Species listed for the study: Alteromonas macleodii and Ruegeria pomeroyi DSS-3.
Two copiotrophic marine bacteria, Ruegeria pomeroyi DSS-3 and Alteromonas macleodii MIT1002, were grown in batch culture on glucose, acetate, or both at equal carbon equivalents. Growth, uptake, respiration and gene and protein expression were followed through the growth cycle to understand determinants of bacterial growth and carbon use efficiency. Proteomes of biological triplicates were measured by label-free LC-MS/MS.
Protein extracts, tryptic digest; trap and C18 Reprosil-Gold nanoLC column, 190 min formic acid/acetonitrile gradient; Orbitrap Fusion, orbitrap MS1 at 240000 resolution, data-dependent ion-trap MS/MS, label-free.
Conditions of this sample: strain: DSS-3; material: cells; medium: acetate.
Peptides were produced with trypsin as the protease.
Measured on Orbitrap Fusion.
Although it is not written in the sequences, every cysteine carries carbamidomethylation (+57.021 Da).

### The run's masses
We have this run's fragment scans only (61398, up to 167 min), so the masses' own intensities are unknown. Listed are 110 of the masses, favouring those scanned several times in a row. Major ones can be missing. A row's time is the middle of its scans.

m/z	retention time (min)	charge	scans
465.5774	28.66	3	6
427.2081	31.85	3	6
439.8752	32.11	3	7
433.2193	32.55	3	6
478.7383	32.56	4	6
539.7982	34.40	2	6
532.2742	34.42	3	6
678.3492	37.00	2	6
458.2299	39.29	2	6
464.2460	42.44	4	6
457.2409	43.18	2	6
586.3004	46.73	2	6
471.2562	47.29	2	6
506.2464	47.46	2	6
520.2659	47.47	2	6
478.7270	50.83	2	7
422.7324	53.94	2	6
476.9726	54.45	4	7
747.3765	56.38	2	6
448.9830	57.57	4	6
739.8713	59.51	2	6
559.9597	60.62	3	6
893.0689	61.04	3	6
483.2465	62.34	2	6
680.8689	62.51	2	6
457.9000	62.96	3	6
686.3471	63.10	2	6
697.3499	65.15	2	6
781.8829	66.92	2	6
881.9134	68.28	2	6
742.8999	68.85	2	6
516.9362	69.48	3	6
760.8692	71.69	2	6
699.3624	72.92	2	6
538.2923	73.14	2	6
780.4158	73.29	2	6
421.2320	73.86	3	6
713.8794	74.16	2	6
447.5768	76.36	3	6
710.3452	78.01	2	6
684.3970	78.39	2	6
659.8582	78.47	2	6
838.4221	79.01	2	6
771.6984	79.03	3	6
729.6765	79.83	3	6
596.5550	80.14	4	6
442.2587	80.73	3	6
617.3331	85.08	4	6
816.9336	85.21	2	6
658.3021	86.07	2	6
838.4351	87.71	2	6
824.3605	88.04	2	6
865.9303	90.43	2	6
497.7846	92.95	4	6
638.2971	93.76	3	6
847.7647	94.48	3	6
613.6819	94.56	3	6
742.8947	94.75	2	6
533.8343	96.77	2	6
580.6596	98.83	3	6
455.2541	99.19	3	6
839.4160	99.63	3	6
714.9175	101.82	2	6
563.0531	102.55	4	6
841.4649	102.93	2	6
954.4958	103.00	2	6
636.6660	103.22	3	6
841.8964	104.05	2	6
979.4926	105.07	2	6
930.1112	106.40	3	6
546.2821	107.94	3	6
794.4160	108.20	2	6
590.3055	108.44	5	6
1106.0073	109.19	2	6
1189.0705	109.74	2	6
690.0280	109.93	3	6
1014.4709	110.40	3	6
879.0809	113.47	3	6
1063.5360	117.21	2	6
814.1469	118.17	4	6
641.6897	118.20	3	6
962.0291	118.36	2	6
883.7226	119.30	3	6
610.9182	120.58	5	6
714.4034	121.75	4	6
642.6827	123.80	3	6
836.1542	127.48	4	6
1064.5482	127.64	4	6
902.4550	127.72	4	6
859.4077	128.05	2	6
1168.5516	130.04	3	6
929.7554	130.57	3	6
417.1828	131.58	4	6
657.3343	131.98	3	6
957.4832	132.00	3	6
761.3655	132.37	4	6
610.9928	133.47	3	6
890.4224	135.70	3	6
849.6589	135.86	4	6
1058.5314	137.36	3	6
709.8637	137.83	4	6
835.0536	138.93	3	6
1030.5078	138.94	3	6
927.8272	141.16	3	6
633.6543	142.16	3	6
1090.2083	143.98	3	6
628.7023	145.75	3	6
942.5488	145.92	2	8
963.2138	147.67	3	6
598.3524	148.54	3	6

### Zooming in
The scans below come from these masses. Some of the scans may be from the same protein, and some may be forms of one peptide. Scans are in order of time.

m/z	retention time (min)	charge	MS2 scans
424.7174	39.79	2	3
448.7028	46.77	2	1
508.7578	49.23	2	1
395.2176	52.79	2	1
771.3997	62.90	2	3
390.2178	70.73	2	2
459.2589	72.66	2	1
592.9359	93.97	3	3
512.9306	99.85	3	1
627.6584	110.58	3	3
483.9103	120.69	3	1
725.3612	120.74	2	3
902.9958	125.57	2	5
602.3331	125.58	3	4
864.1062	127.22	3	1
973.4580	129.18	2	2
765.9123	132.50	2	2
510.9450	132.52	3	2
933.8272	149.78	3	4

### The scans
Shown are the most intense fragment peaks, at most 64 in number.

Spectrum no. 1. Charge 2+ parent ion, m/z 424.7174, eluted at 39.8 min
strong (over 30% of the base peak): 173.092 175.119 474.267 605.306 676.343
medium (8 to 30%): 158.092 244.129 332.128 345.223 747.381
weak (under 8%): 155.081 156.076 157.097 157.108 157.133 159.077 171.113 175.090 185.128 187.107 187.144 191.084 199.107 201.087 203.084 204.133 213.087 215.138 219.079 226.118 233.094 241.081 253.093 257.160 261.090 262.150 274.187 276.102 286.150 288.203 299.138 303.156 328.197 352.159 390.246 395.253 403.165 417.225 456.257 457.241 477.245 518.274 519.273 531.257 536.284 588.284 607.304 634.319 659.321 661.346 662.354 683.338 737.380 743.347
Proposed sequence: TAAMEAVR
Conf.: high
Protein: Acetyl-coenzyme A carboxylase carboxyl transferase subunit alpha (accA, Q5LME7)
Peak annotations: 155.081 -> b(2)-H2O | 157.108 -> y(1)-H2O | 158.092 -> y(1)-NH3 | 171.113 -> AV internal | 173.092 -> b(2) | 175.090 -> AM-CO internal | 175.119 -> y(1) | 201.087 -> EA internal | 203.084 -> AM internal | 226.118 -> b(3)-H2O | 233.094 -> ME-CO internal | 244.129 -> b(3) | 257.160 -> y(2)-NH3 | 261.090 -> ME internal | 274.187 -> y(2) | 303.156 -> y(5)(2+) | 328.197 -> y(3)-NH3 | 332.128 -> AME internal | 345.223 -> y(3) | 403.165 -> AAME internal | 456.257 -> y(4)-H2O | 457.241 -> y(4)-NH3 | 474.267 -> y(4) | 588.284 -> y(5)-NH3 | 605.306 -> y(5) | 659.321 -> y(6)-NH3 | 676.343 -> y(6) | 747.381 -> y(7)
Probably mixed in: DHVALVEDSRK, charge 3, m/z 423.56; its peaks: 253.093 -> b(2) | 352.159 -> b(3) | 390.246 -> y(3) | 536.284 -> b(5) | 634.319 -> y(5)

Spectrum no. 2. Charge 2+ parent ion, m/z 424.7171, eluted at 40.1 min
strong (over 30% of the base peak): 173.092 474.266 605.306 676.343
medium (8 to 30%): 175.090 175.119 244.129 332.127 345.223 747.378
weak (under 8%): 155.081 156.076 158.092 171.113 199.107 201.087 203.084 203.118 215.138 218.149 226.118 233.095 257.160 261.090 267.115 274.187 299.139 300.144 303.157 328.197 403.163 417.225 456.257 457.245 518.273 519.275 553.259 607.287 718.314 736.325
The same precursor as scan 1 and at about the same time. Shared peaks include scan 1's y(1), y(2), y(3), y(4), y(5), y(5)(2+), y(6) and y(7).
Proposed sequence: TAAMEAVR
Conf.: high
Protein: Acetyl-coenzyme A carboxylase carboxyl transferase subunit alpha (accA, Q5LME7)
Peak annotations: 155.081 -> b(2)-H2O | 158.092 -> y(1)-NH3 | 171.113 -> AV internal | 173.092 -> b(2) | 175.090 -> AM-CO internal | 175.119 -> y(1) | 201.087 -> EA internal | 203.084 -> AM internal | 226.118 -> b(3)-H2O | 233.095 -> ME-CO internal | 244.129 -> b(3) | 257.160 -> y(2)-NH3 | 261.090 -> ME internal | 274.187 -> y(2) | 303.157 -> y(5)(2+) | 328.197 -> y(3)-NH3 | 332.127 -> AME internal | 345.223 -> y(3) | 403.163 -> AAME internal | 456.257 -> y(4)-H2O | 474.266 -> y(4) | 605.306 -> y(5) | 676.343 -> y(6) | 747.378 -> y(7)

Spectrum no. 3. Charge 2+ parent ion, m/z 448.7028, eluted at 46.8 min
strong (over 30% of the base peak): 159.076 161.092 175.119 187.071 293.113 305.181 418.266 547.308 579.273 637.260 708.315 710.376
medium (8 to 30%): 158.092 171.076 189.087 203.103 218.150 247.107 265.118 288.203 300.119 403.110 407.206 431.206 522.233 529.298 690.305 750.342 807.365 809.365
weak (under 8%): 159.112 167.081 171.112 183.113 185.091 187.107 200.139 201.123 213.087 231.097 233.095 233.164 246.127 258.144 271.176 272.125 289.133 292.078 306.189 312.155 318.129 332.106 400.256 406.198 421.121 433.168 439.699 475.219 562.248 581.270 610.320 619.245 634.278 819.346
Proposed sequence: STEMCLR
Conf.: high
Protein: Acetyl-coenzyme A carboxylase carboxyl transferase subunit alpha (accA, Q5LME7)
Peak annotations: 158.092 -> y(1)-NH3 | 161.092 -> a(2) | 171.076 -> b(2)-H2O | 175.119 -> y(1) | 189.087 -> b(2) | 271.176 -> y(2)-NH3 | 288.203 -> y(2) | 300.119 -> b(3)-H2O | 318.129 -> b(3) | 403.110 -> EMC-H2O internal | 421.121 -> EMC internal | 431.206 -> y(3)-NH3 | 439.699 -> precursor-H2O(2+) | 562.248 -> y(4)-NH3 | 579.273 -> y(4) | 690.305 -> y(5)-H2O | 708.315 -> y(5) | 809.365 -> y(6)
Probably mixed in: SGLDDTMR, charge 2, m/z 447.70; its peaks: 258.144 -> b(3) | 407.206 -> y(3) | 522.233 -> y(4) | 637.260 -> y(5) | 750.342 -> y(6) | 807.365 -> y(7)

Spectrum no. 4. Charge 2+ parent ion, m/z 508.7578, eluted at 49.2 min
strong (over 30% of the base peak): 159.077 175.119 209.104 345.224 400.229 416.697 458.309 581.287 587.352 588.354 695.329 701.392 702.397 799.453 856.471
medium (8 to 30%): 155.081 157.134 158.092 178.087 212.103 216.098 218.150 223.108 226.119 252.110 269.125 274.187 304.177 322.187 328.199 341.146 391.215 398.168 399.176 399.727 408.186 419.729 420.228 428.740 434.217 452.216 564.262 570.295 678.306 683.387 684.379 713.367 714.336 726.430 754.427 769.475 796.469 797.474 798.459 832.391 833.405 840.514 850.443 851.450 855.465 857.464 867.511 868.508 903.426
Proposed sequence: IAHNFGMAR
Conf.: high
Protein: Acetyl-coenzyme A carboxylase carboxyl transferase subunit alpha (accA, Q5LME7)
Peak annotations: 157.134 -> a(2) | 158.092 -> y(1)-NH3 | 175.119 -> y(1) | 304.177 -> b(3)-H2O | 322.187 -> b(3) | 399.176 -> HNF internal | 408.186 -> y(7)-NH3(2+) | 416.697 -> y(7)(2+) | 434.217 -> y(4) | 452.216 -> y(8)(2+) | 564.262 -> y(5)-NH3 | 581.287 -> y(5) | 678.306 -> y(6)-NH3 | 695.329 -> y(6) | 832.391 -> y(7) | 903.426 -> y(8)

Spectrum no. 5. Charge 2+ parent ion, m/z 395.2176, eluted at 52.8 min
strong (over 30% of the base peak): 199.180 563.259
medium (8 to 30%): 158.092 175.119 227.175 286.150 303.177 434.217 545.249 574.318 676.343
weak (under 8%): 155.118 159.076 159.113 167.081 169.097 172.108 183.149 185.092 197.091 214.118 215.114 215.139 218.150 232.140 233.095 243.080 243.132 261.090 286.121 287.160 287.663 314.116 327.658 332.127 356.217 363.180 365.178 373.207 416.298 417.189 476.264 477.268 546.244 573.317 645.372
Proposed sequence: LIEMAGR
Conf.: high
Protein: Acetyl-coenzyme A carboxylase carboxyl transferase subunit alpha (accA, Q5LME7)
Peak annotations: 158.092 -> y(1)-NH3 | 175.119 -> y(1) | 199.180 -> a(2) | 215.114 -> y(2)-NH3 | 215.139 -> IE-CO internal | 227.175 -> b(2) | 232.140 -> y(2) | 233.095 -> EM-CO internal | 243.080 -> EM-H2O internal | 243.132 -> IE internal | 261.090 -> EM internal | 286.150 -> y(3)-NH3 | 303.177 -> y(3) | 314.116 -> EMA-H2O internal | 332.127 -> EMA internal | 356.217 -> b(3) | 417.189 -> y(4)-NH3 | 434.217 -> y(4) | 545.249 -> y(5)-H2O | 563.259 -> y(5) | 676.343 -> y(6)

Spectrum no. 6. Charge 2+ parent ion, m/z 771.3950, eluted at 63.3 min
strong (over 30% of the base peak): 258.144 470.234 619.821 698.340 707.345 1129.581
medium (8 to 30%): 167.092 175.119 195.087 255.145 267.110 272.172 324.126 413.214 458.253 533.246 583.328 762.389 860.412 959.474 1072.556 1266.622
Proposed sequence: FNDRPVMVIGHEK
Conf.: high
Protein: Acetyl-coenzyme A carboxylase carboxyl transferase subunit alpha (accA, Q5LME7)
Peak annotations: 167.092 -> GH-CO internal | 195.087 -> GH internal | 258.144 -> y(2)-H2O | 267.110 -> HE internal | 413.214 -> y(3) | 470.234 -> y(4) | 533.246 -> b(4) | 698.340 -> b(12)(2+) | 762.389 -> precursor-H2O(2+) | 860.412 -> b(7) | 959.474 -> b(8) | 1072.556 -> b(9) | 1129.581 -> b(10) | 1266.622 -> b(11)

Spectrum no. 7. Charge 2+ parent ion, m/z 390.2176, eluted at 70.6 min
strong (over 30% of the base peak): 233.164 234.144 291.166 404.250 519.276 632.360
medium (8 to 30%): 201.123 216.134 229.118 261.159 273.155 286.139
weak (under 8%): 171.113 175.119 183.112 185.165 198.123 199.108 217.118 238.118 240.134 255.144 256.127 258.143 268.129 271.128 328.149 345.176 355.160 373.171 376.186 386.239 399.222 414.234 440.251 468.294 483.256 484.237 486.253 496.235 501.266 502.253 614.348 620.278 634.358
Proposed sequence: FLDIGSK
Conf.: high
Protein: Acetyl-coenzyme A carboxylase carboxyl transferase subunit alpha (accA, Q5LME7)
Peak annotations: 171.113 -> IG internal | 201.123 -> LD-CO internal | 216.134 -> y(2)-H2O | 217.118 -> y(2)-NH3 | 229.118 -> LD internal | 233.164 -> a(2) | 234.144 -> y(2) | 240.134 -> IGS-H2O internal | 258.143 -> IGS internal | 261.159 -> b(2) | 273.155 -> y(3)-H2O | 286.139 -> DIG internal | 291.166 -> y(3) | 373.171 -> DIGS internal | 376.186 -> b(3) | 386.239 -> y(4)-H2O | 399.222 -> LDIG internal | 404.250 -> y(4) | 501.266 -> y(5)-H2O | 502.253 -> y(5)-NH3 | 519.276 -> y(5) | 614.348 -> y(6)-H2O | 632.360 -> y(6)

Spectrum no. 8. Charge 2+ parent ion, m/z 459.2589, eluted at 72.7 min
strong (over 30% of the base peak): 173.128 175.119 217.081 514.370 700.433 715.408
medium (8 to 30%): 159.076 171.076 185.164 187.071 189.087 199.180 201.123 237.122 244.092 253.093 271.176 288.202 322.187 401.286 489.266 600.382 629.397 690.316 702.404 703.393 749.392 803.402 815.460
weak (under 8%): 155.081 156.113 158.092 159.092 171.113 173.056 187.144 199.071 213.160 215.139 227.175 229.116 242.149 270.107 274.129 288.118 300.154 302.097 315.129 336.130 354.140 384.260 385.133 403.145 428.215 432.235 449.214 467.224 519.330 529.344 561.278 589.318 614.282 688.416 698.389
Proposed sequence: TDADLILR as its M+1 isotope
Conf.: high
Protein: Nicotinamidase (pncA, Q5LWN6)
Peak annotations: 158.092 -> y(1)-NH3 | 175.119 -> y(1) | 189.087 -> a(2) | 199.071 -> b(2)-H2O | 217.081 -> b(2) | 270.107 -> b(3)-H2O | 271.176 -> y(2)-NH3 | 288.118 -> b(3) | 288.202 -> y(2) | 300.154 -> ADL internal | 302.097 -> DAD internal | 384.260 -> y(3)-NH3 | 385.133 -> b(4)-H2O | 401.286 -> y(3) | 403.145 -> b(4) | 514.370 -> y(4) | 629.397 -> y(5) | 700.433 -> y(6) | 815.460 -> y(7)

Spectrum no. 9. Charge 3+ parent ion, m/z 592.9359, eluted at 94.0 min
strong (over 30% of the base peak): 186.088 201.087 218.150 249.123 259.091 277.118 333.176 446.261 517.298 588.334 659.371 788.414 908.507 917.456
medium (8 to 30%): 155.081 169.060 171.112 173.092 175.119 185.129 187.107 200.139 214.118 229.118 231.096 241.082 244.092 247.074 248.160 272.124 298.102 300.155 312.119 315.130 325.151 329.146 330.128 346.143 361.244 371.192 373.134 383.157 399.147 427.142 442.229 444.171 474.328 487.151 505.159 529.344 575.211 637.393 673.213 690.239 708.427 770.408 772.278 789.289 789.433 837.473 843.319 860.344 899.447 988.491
Proposed sequence: ANEEMDVAEEAAALDAK
Conf.: high
Protein: Acetyl-coenzyme A carboxylase carboxyl transferase subunit alpha (accA, Q5LME7)
Peak annotations: 169.060 -> b(2)-NH3 | 171.112 -> VA internal | 173.092 -> AE-CO internal | 185.129 -> AL internal | 186.088 -> b(2) | 200.139 -> y(2)-H2O | 201.087 -> AE internal | 214.118 -> AAA internal | 218.150 -> y(2) | 229.118 -> LD internal | 231.096 -> EE-CO internal | 241.082 -> EE-H2O internal | 244.092 -> NE internal | 247.074 -> MD internal | 259.091 -> EE internal | 272.124 -> EAA internal | 298.102 -> b(3)-NH3 | 300.155 -> VAE internal | 312.119 -> AEE-H2O internal | 315.130 -> b(3) | 330.128 -> AEE internal | 333.176 -> y(3) | 346.143 -> MDV internal | 371.192 -> AALD internal | 373.134 -> NEE internal | 427.142 -> b(4)-NH3 | 444.171 -> b(4) | 446.261 -> y(4) | 505.159 -> EEMD internal | 517.298 -> y(5) | 575.211 -> b(5) | 588.334 -> y(6) | 659.371 -> y(7) | 673.213 -> b(6)-NH3 | 690.239 -> b(6) | 770.408 -> y(8)-H2O | 772.278 -> b(7)-NH3 | 788.414 -> y(8) | 843.319 -> b(8)-NH3 | 860.344 -> b(8) | 899.447 -> y(9)-H2O | 917.456 -> y(9) | 988.491 -> y(10)
Probably mixed in: FEAEAYILTK, charge 2, m/z 592.81; its peaks: 248.160 -> y(2) | 277.118 -> b(2) | 361.244 -> y(3) | 474.328 -> y(4) | 637.393 -> y(5) | 708.427 -> y(6) | 837.473 -> y(7) | 908.507 -> y(8)

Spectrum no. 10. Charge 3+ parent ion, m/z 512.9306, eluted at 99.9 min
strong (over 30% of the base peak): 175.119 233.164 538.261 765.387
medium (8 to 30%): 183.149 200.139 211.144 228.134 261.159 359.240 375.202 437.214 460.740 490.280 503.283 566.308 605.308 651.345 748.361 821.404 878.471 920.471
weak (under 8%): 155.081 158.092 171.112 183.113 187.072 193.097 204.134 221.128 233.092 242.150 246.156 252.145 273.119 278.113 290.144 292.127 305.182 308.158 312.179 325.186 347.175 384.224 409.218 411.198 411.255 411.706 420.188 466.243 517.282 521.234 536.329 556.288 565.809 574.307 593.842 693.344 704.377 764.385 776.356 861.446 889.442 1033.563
Proposed sequence: AGYNPLVGAHFFSR as its M+1 isotope
Conf.: fairly high
Peak annotations: 158.092 -> y(1)-NH3 | 175.119 -> y(1) | 228.134 -> VGA internal | 292.127 -> b(3) | 325.186 -> NPL internal | 347.175 -> y(5)(2+) | 409.218 -> y(3) | 460.740 -> y(8)(2+) | 517.282 -> y(9)(2+) | 556.288 -> y(4) | 565.809 -> y(10)(2+) | 566.308 -> y(10)(2+) 13C | 693.344 -> y(5) | 764.385 -> y(6) | 765.387 -> y(6) 13C | 821.404 -> y(7) | 920.471 -> y(8) | 1033.563 -> y(9)

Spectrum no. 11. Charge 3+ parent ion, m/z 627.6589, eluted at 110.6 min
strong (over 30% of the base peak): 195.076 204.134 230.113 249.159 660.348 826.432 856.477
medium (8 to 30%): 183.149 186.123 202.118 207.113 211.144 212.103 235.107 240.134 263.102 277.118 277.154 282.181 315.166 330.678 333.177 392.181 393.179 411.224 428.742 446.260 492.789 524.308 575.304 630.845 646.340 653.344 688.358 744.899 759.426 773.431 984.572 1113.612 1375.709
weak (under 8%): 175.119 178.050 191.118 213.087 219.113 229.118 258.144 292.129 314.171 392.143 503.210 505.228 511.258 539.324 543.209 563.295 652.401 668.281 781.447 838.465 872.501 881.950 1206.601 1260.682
Proposed sequence: TQYLDFEKPLAEIEGK
Conf.: high
Protein: Acetyl-coenzyme A carboxylase carboxyl transferase subunit alpha (accA, Q5LME7)
Peak annotations: 183.149 -> PL-CO internal | 186.123 -> y(2)-H2O | 202.118 -> a(2) | 204.134 -> y(2) | 211.144 -> PL internal | 212.103 -> b(2)-H2O | 213.087 -> b(2)-NH3 | 229.118 -> LD internal | 230.113 -> b(2) | 235.107 -> DF-CO internal | 240.134 -> EK-H2O internal | 249.159 -> YL-CO internal | 258.144 -> EK internal | 263.102 -> DF internal | 277.118 -> FE internal | 277.154 -> YL internal | 282.181 -> PLA internal | 292.129 -> QY internal | 314.171 -> LAE internal | 315.166 -> y(3)-H2O | 333.177 -> y(3) | 392.143 -> DFE internal | 392.181 -> YLD internal | 393.179 -> b(3) | 411.224 -> PLAE internal | 428.742 -> y(8)(2+) | 446.260 -> y(4) | 492.789 -> y(9)(2+) | 505.228 -> LDFE internal | 524.308 -> PLAEI internal | 575.304 -> y(5) | 630.845 -> y(11)(2+) | 646.340 -> y(6) | 688.358 -> y(12)(2+) | 744.899 -> y(13)(2+) | 759.426 -> y(7) | 826.432 -> y(14)(2+) | 838.465 -> y(8)-H2O | 856.477 -> y(8) | 881.950 -> y(15)-NH3(2+) | 984.572 -> y(9) | 1113.612 -> y(10) | 1260.682 -> y(11) | 1375.709 -> y(12)

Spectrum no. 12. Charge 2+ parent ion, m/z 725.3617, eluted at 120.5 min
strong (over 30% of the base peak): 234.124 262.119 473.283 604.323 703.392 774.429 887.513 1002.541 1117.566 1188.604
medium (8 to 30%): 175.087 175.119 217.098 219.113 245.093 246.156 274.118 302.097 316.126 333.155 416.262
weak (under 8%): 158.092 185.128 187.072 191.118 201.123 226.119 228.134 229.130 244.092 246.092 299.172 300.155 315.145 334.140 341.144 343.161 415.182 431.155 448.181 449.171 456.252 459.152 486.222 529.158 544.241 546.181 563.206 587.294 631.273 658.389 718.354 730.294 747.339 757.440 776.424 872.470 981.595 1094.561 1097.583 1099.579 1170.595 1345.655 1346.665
Proposed sequence: NFADDLAVMGGLAR
Conf.: high
Protein: Acetyl-coenzyme A carboxylase carboxyl transferase subunit alpha (accA, Q5LME7)
Peak annotations: 158.092 -> y(1)-NH3 | 175.119 -> y(1) | 185.128 -> LA internal | 187.072 -> AD internal | 191.118 -> FA-CO internal | 219.113 -> FA internal | 228.134 -> GGL internal | 229.130 -> y(2)-NH3 | 234.124 -> a(2) | 245.093 -> b(2)-NH3 | 246.092 -> MGG internal | 246.156 -> y(2) | 262.119 -> b(2) | 299.172 -> GGLA internal | 300.155 -> DLA internal | 302.097 -> ADD internal | 315.145 -> b(3)-H2O | 316.126 -> b(3)-NH3 | 333.155 -> b(3) | 334.140 -> FAD internal | 415.182 -> ADDL internal | 416.262 -> y(4) | 431.155 -> b(4)-NH3 | 448.181 -> b(4) | 456.252 -> y(5)-NH3 | 473.283 -> y(5) | 546.181 -> b(5)-NH3 | 563.206 -> b(5) | 587.294 -> y(6)-NH3 | 604.323 -> y(6) | 703.392 -> y(7) | 774.429 -> y(8) | 887.513 -> y(9) | 1002.541 -> y(10) | 1117.566 -> y(11) | 1170.595 -> y(12)-H2O | 1188.604 -> y(12)

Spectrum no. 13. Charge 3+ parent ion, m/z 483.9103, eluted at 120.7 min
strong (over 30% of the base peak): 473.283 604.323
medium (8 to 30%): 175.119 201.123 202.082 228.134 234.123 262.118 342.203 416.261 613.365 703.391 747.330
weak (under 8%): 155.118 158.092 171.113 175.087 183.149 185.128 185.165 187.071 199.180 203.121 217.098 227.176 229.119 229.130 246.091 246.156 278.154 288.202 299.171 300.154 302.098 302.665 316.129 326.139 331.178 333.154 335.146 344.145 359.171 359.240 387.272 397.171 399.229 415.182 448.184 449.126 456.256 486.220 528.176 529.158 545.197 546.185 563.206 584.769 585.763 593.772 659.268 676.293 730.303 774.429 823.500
Same neutral mass as scan 12, in a different charge state and at about the same time. Shared peaks include scan 12's b(5), y(1), y(2), y(4), y(5), y(6), y(7) and y(8).
Proposed sequence: NFADDLAVMGGLAR
Conf.: high
Protein: Acetyl-coenzyme A carboxylase carboxyl transferase subunit alpha (accA, Q5LME7)
Peak annotations: 158.092 -> y(1)-NH3 | 171.113 -> AV internal | 175.119 -> y(1) | 185.128 -> LA internal | 187.071 -> AD internal | 201.123 -> DL-CO internal | 228.134 -> GGL internal | 229.119 -> DL internal | 229.130 -> y(2)-NH3 | 234.123 -> a(2) | 246.091 -> MGG internal | 246.156 -> y(2) | 262.118 -> b(2) | 299.171 -> GGLA internal | 300.154 -> DLA internal | 302.098 -> ADD internal | 302.665 -> y(6)(2+) | 316.129 -> b(3)-NH3 | 333.154 -> b(3) | 344.145 -> DDL internal | 359.171 -> AVMG internal | 359.240 -> y(3) | 415.182 -> ADDL internal | 416.261 -> y(4) | 448.184 -> b(4) | 456.256 -> y(5)-NH3 | 473.283 -> y(5) | 545.197 -> b(5)-H2O | 546.185 -> b(5)-NH3 | 563.206 -> b(5) | 604.323 -> y(6) | 659.268 -> b(6)-NH3 | 676.293 -> b(6) | 703.391 -> y(7) | 730.303 -> b(7)-NH3 | 747.330 -> b(7) | 774.429 -> y(8)

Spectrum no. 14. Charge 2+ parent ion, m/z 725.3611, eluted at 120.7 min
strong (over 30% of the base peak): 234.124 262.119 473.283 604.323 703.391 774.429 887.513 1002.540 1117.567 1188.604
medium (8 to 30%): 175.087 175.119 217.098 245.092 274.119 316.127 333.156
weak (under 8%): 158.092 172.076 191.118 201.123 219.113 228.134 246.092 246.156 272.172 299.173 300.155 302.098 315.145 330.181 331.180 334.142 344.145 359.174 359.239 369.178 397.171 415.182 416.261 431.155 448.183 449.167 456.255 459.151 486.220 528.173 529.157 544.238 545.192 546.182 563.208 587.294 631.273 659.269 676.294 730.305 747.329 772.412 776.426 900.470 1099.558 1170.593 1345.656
Same precursor as scan 12 and at about the same time. Recurring here: that scan's y(5), y(6), y(7), y(8), y(9), y(10), y(11) and y(12).
Proposed sequence: NFADDLAVMGGLAR
Conf.: high
Protein: Acetyl-coenzyme A carboxylase carboxyl transferase subunit alpha (accA, Q5LME7)
Peak annotations: 158.092 -> y(1)-NH3 | 175.119 -> y(1) | 191.118 -> FA-CO internal | 219.113 -> FA internal | 228.134 -> GGL internal | 234.124 -> a(2) | 245.092 -> b(2)-NH3 | 246.092 -> MGG internal | 246.156 -> y(2) | 262.119 -> b(2) | 299.173 -> GGLA internal | 300.155 -> DLA internal | 302.098 -> ADD internal | 315.145 -> b(3)-H2O | 316.127 -> b(3)-NH3 | 333.156 -> b(3) | 334.142 -> FAD internal | 344.145 -> DDL internal | 359.174 -> AVMG internal | 359.239 -> y(3) | 415.182 -> ADDL internal | 416.261 -> y(4) | 431.155 -> b(4)-NH3 | 448.183 -> b(4) | 449.167 -> FADD internal | 456.255 -> y(5)-NH3 | 473.283 -> y(5) | 546.182 -> b(5)-NH3 | 563.208 -> b(5) | 587.294 -> y(6)-NH3 | 604.323 -> y(6) | 659.269 -> b(6)-NH3 | 676.294 -> b(6) | 703.391 -> y(7) | 730.305 -> b(7)-NH3 | 747.329 -> b(7) | 774.429 -> y(8) | 887.513 -> y(9) | 1002.540 -> y(10) | 1099.558 -> y(11)-H2O | 1117.567 -> y(11) | 1170.593 -> y(12)-H2O | 1188.604 -> y(12)

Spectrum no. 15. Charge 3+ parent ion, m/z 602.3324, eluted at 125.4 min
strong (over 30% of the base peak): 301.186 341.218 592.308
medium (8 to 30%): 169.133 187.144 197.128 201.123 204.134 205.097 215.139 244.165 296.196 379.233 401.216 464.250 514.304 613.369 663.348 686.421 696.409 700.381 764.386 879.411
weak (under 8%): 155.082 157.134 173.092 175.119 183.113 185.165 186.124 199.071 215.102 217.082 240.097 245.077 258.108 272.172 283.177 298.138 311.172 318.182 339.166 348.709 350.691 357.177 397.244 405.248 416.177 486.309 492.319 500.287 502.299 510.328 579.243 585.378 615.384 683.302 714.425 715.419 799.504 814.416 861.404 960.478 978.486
Proposed sequence: FGLPVVTLVDTAGAYPGK
Conf.: high
Protein: Acetyl-coenzyme A carboxylase carboxyl transferase subunit alpha (accA, Q5LME7)
Peak annotations: 155.082 -> PG internal | 169.133 -> PV-CO internal | 173.092 -> TA internal | 183.113 -> VT-H2O internal | 186.124 -> y(2)-H2O | 187.144 -> TL-CO internal | 197.128 -> PV internal | 199.071 -> DT-H2O internal | 201.123 -> VT internal | 204.134 -> y(2) | 205.097 -> b(2) | 215.102 -> VD internal | 215.139 -> TL internal | 217.082 -> DT internal | 283.177 -> y(3)-H2O | 296.196 -> PVV internal | 301.186 -> y(3) | 318.182 -> b(3) | 397.244 -> PVVT internal | 464.250 -> y(4) | 486.309 -> a(5) | 510.328 -> PVVTL internal | 514.304 -> b(5) | 585.378 -> a(6) | 592.308 -> y(6) | 613.369 -> b(6) | 663.348 -> y(7) | 686.421 -> a(7) | 696.409 -> b(7)-H2O | 714.425 -> b(7) | 764.386 -> y(8) | 861.404 -> y(9)-H2O | 879.411 -> y(9) | 960.478 -> y(10)-H2O | 978.486 -> y(10)

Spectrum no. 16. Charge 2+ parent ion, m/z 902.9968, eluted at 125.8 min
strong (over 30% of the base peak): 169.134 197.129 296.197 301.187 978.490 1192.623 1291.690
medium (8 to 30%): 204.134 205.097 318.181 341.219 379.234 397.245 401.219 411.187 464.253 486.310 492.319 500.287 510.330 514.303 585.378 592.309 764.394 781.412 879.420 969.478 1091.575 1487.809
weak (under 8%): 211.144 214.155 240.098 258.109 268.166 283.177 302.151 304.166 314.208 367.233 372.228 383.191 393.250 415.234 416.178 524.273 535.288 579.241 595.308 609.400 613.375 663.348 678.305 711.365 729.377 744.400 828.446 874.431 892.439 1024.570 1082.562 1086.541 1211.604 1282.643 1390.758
The same neutral mass as scan 15, in a different charge state and at about the same time. Recurring here: scan 15's y(2), y(3), y(4), y(6), y(7), y(8), y(9) and y(10).
Proposed sequence: FGLPVVTLVDTAGAYPGK
Conf.: high
Protein: Acetyl-coenzyme A carboxylase carboxyl transferase subunit alpha (accA, Q5LME7)
Peak annotations: 169.134 -> PV-CO internal | 197.129 -> PV internal | 204.134 -> y(2) | 205.097 -> b(2) | 211.144 -> LP internal | 268.166 -> GLP internal | 283.177 -> y(3)-H2O | 296.197 -> PVV internal | 301.187 -> y(3) | 314.208 -> VTL internal | 318.181 -> b(3) | 367.233 -> GLPV internal | 397.245 -> PVVT internal | 415.234 -> b(4) | 464.253 -> y(4) | 486.310 -> a(5) | 510.330 -> PVVTL internal | 514.303 -> b(5) | 535.288 -> y(5) | 585.378 -> a(6) | 592.309 -> y(6) | 609.400 -> PVVTLV internal | 613.375 -> b(6) | 663.348 -> y(7) | 764.394 -> y(8) | 879.420 -> y(9) | 978.490 -> y(10) | 1091.575 -> y(11) | 1192.623 -> y(12) | 1291.690 -> y(13) | 1390.758 -> y(14) | 1487.809 -> y(15)

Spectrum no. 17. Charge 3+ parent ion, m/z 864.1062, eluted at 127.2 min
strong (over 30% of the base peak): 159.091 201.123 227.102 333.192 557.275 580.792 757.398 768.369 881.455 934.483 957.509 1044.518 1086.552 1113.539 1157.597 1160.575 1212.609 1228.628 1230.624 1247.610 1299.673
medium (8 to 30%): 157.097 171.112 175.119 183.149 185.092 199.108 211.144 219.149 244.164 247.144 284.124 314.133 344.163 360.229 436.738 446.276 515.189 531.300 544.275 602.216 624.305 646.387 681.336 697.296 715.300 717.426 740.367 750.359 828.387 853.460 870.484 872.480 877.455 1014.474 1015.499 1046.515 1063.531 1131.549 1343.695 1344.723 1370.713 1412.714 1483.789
Proposed sequence: VAMLEHSIYSVISPEGCASILWK
Conf.: high
Protein: Acetyl-coenzyme A carboxylase carboxyl transferase subunit alpha (accA, Q5LME7)
Peak annotations: 157.097 -> SP-CO internal | 159.091 -> W immonium | 171.112 -> b(2) | 185.092 -> SP internal | 199.108 -> PE-CO internal | 201.123 -> SI internal | 227.102 -> PE internal | 284.124 -> PEG internal | 314.133 -> SPE internal | 333.192 -> y(2) | 446.276 -> y(3) | 515.189 -> PEGCA internal | 544.275 -> b(5) | 557.275 -> b(10)-H2O(2+) | 580.792 -> y(10)(2+) | 624.305 -> y(11)(2+) | 646.387 -> y(5) | 681.336 -> b(6) | 717.426 -> y(6) | 750.359 -> b(7)-H2O | 768.369 -> b(7) | 853.460 -> a(8) | 877.455 -> y(7) | 881.455 -> b(8) | 934.483 -> y(8) | 1015.499 -> y(18)-NH3(2+) | 1044.518 -> b(9) | 1063.531 -> y(9) | 1113.539 -> b(10)-H2O | 1131.549 -> b(10) | 1160.575 -> y(10) | 1212.609 -> b(11)-H2O | 1230.624 -> b(11) | 1247.610 -> y(11) | 1343.695 -> b(12) | 1412.714 -> b(13)-H2O

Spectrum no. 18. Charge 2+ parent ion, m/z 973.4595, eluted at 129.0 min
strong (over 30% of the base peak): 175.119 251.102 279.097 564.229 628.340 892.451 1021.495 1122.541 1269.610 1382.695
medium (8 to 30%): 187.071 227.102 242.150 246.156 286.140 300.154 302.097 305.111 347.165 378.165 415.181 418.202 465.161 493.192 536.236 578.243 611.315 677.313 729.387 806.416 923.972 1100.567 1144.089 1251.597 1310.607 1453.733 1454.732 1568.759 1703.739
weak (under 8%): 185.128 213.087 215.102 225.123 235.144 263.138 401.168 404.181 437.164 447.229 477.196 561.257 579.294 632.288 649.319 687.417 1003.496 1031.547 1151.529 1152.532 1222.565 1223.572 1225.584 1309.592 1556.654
Proposed sequence: DYVDALFTEYTPLAGDR
Conf.: high
Protein: Acetyl-coenzyme A carboxylase carboxyl transferase subunit alpha (accA, Q5LME7)
Peak annotations: 175.119 -> y(1) | 185.128 -> AL internal | 187.071 -> DA internal | 215.102 -> VD internal | 235.144 -> YV-CO internal | 251.102 -> a(2) | 263.138 -> YV internal | 279.097 -> b(2) | 286.140 -> VDA internal | 300.154 -> DAL internal | 347.165 -> y(3) | 378.165 -> b(3) | 418.202 -> y(4) | 493.192 -> b(4) | 536.236 -> a(5) | 564.229 -> b(5) | 611.315 -> y(6)-NH3 | 628.340 -> y(6) | 649.319 -> a(6) | 677.313 -> b(6) | 729.387 -> y(7) | 892.451 -> y(8) | 1021.495 -> y(9) | 1122.541 -> y(10) | 1251.597 -> y(11)-H2O | 1269.610 -> y(11) | 1382.695 -> y(12) | 1453.733 -> y(13) | 1454.732 -> y(13) 13C | 1568.759 -> y(14)
Probably mixed in: LQFDMSAETDAGVAFDAR, charge 2, m/z 972.44; its peaks: 242.150 -> b(2) | 246.156 -> y(2) | 806.416 -> y(8) | 1151.529 -> y(11) | 1222.565 -> y(12) | 1309.592 -> y(13)

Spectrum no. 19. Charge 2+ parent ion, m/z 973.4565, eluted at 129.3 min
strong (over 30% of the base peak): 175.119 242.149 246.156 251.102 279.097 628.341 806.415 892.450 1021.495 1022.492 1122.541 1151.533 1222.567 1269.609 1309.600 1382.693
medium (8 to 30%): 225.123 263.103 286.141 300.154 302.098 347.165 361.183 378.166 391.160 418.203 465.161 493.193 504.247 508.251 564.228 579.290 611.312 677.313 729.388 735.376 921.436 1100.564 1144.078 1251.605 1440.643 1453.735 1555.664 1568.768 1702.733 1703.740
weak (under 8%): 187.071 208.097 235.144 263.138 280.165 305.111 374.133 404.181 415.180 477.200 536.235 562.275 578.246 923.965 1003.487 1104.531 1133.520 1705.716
Same precursor as scan 18 and at about the same time. Recurring here: that scan's y(7), y(8), y(9), y(10), y(11), y(12), y(13) and y(14).
Proposed sequence: DYVDALFTEYTPLAGDR
Conf.: fairly high
Protein: Acetyl-coenzyme A carboxylase carboxyl transferase subunit alpha (accA, Q5LME7)
Peak annotations: 175.119 -> y(1) | 187.071 -> DA internal | 235.144 -> YV-CO internal | 251.102 -> a(2) | 263.138 -> YV internal | 279.097 -> b(2) | 286.141 -> VDA internal | 300.154 -> DAL internal | 347.165 -> y(3) | 378.166 -> b(3) | 418.203 -> y(4) | 493.193 -> b(4) | 536.235 -> a(5) | 564.228 -> b(5) | 611.312 -> y(6)-NH3 | 628.341 -> y(6) | 677.313 -> b(6) | 729.388 -> y(7) | 892.450 -> y(8) | 1003.487 -> y(9)-H2O | 1021.495 -> y(9) | 1104.531 -> y(10)-H2O | 1122.541 -> y(10) | 1251.605 -> y(11)-H2O | 1269.609 -> y(11) | 1382.693 -> y(12) | 1453.735 -> y(13) | 1568.768 -> y(14)
Probably mixed in: LQFDMSAETDAGVAFDAR, charge 2, m/z 972.44; its peaks: 242.149 -> b(2) | 246.156 -> y(2) | 361.183 -> y(3) | 504.247 -> b(4) | 508.251 -> y(4) | 579.290 -> y(5) | 735.376 -> y(7) | 806.415 -> y(8) | 921.436 -> y(9) | 1022.492 -> y(10) | 1151.533 -> y(11) | 1222.567 -> y(12) | 1309.600 -> y(13) | 1440.643 -> y(14) | 1555.664 -> y(15) | 1702.733 -> y(16)

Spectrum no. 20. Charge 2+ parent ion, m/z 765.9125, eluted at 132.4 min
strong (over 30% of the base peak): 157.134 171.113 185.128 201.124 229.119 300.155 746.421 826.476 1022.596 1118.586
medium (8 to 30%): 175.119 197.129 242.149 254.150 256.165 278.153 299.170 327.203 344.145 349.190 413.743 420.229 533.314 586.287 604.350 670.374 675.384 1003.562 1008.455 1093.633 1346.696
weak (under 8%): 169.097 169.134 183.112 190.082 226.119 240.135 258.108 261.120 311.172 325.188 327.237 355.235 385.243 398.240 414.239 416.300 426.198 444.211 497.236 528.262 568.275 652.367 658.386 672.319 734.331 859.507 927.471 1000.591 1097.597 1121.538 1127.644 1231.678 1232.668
Proposed sequence: AIDLDGSLAAAIAAMK
Conf.: high
Protein: Nicotinamidase (pncA, Q5LWN6)
Peak annotations: 157.134 -> a(2) | 183.112 -> SL-H2O internal | 185.128 -> b(2) | 201.124 -> SL internal | 229.119 -> ID internal | 256.165 -> LAA internal | 278.153 -> y(2) | 300.155 -> b(3) | 327.203 -> LAAA internal | 344.145 -> DLD internal | 349.190 -> y(3) | 420.229 -> y(4) | 528.262 -> b(5) | 533.314 -> y(5) | 604.350 -> y(6) | 672.319 -> b(7) | 675.384 -> y(7) | 746.421 -> y(8) | 859.507 -> y(9) | 927.471 -> b(10) | 1003.562 -> y(11) | 1118.586 -> y(12) | 1231.678 -> y(13) | 1346.696 -> y(14)
Probably mixed in: VAALLSGDVDFIAPVPPTDLKR, charge 3, m/z 765.42; its peaks: 171.113 -> b(2) | 175.119 -> y(1) | 242.149 -> b(3) | 355.235 -> b(4) | 416.300 -> y(3) | 826.476 -> y(7) | 1022.596 -> y(9) | 1093.633 -> y(10)

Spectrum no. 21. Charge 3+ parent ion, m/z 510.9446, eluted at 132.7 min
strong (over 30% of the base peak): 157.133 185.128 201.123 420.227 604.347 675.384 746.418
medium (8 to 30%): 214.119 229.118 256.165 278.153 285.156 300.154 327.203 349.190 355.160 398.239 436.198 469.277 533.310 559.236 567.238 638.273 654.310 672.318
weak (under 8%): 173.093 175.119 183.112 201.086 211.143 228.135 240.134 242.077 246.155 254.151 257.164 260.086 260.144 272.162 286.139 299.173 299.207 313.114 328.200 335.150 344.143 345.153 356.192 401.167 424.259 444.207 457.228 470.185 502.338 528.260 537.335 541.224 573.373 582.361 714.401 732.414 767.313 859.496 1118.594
Same neutral mass as scan 20, at another charge and at about the same time. The peaks in common include that scan's y(3), y(4), y(5), y(6), y(7), y(8), y(9) and y(12).
Proposed sequence: AIDLDGSLAAAIAAMK
Conf.: high
Protein: Nicotinamidase (pncA, Q5LWN6)
Peak annotations: 157.133 -> a(2) | 183.112 -> SL-H2O internal | 185.128 -> b(2) | 201.123 -> SL internal | 214.119 -> AAA internal | 229.118 -> ID internal | 242.077 -> DGS-H2O internal | 256.165 -> LAA internal | 260.086 -> DGS internal | 260.144 -> y(2)-H2O | 272.162 -> a(3) | 278.153 -> y(2) | 286.139 -> LDG internal | 300.154 -> b(3) | 327.203 -> LAAA internal | 344.143 -> DLD internal | 349.190 -> y(3) | 401.167 -> DLDG internal | 420.227 -> y(4) | 457.228 -> IDLD internal | 528.260 -> b(5) | 533.310 -> y(5) | 604.347 -> y(6) | 654.310 -> b(7)-H2O | 672.318 -> b(7) | 675.384 -> y(7) | 746.418 -> y(8) | 859.496 -> y(9) | 1118.594 -> y(12)

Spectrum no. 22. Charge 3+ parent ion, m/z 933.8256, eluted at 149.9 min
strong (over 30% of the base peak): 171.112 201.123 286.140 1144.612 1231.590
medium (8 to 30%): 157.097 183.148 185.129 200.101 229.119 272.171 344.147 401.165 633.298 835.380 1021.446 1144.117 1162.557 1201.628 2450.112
Proposed sequence: none found

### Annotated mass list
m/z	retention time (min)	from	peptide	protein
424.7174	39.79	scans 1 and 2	TAAMEAVR	accA
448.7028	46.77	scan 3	STEMCLR	accA
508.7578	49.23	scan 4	IAHNFGMAR	accA
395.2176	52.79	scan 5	LIEMAGR	accA
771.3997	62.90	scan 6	FNDRPVMVIGHEK	accA
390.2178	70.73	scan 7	FLDIGSK	accA
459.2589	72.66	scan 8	TDADLILR as its M+1 isotope	pncA
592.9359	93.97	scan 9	ANEEMDVAEEAAALDAK	accA
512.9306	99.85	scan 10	AGYNPLVGAHFFSR as its M+1 isotope	-
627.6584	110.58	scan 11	TQYLDFEKPLAEIEGK	accA
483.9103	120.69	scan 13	NFADDLAVMGGLAR	accA
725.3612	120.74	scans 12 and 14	NFADDLAVMGGLAR	accA
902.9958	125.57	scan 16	FGLPVVTLVDTAGAYPGK	accA
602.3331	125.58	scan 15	FGLPVVTLVDTAGAYPGK	accA
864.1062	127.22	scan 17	VAMLEHSIYSVISPEGCASILWK	accA
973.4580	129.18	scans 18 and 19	DYVDALFTEYTPLAGDR	accA
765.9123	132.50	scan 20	AIDLDGSLAAAIAAMK	pncA
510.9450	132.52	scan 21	AIDLDGSLAAAIAAMK	pncA
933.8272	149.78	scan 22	unassigned	-

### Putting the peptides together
- Scans 1, 2, 3, 4, 5, 6, 7, 9, 11, 12, 13, 14, 15, 16, 17, 18 and 19: 12 peptides of Acetyl-coenzyme A carboxylase carboxyl transferase subunit alpha (accA, Q5LME7). These scans cover residues 2-17, 27-43, 74-117, 125-133, 143-167, 181-187, 214-236, 277-284 and 310-316 of its 320 residues.
- Scans 8, 20 and 21: 2 peptides of Nicotinamidase (pncA, Q5LWN6). These scans cover residues 97-104 and 174-189 of its 196 residues.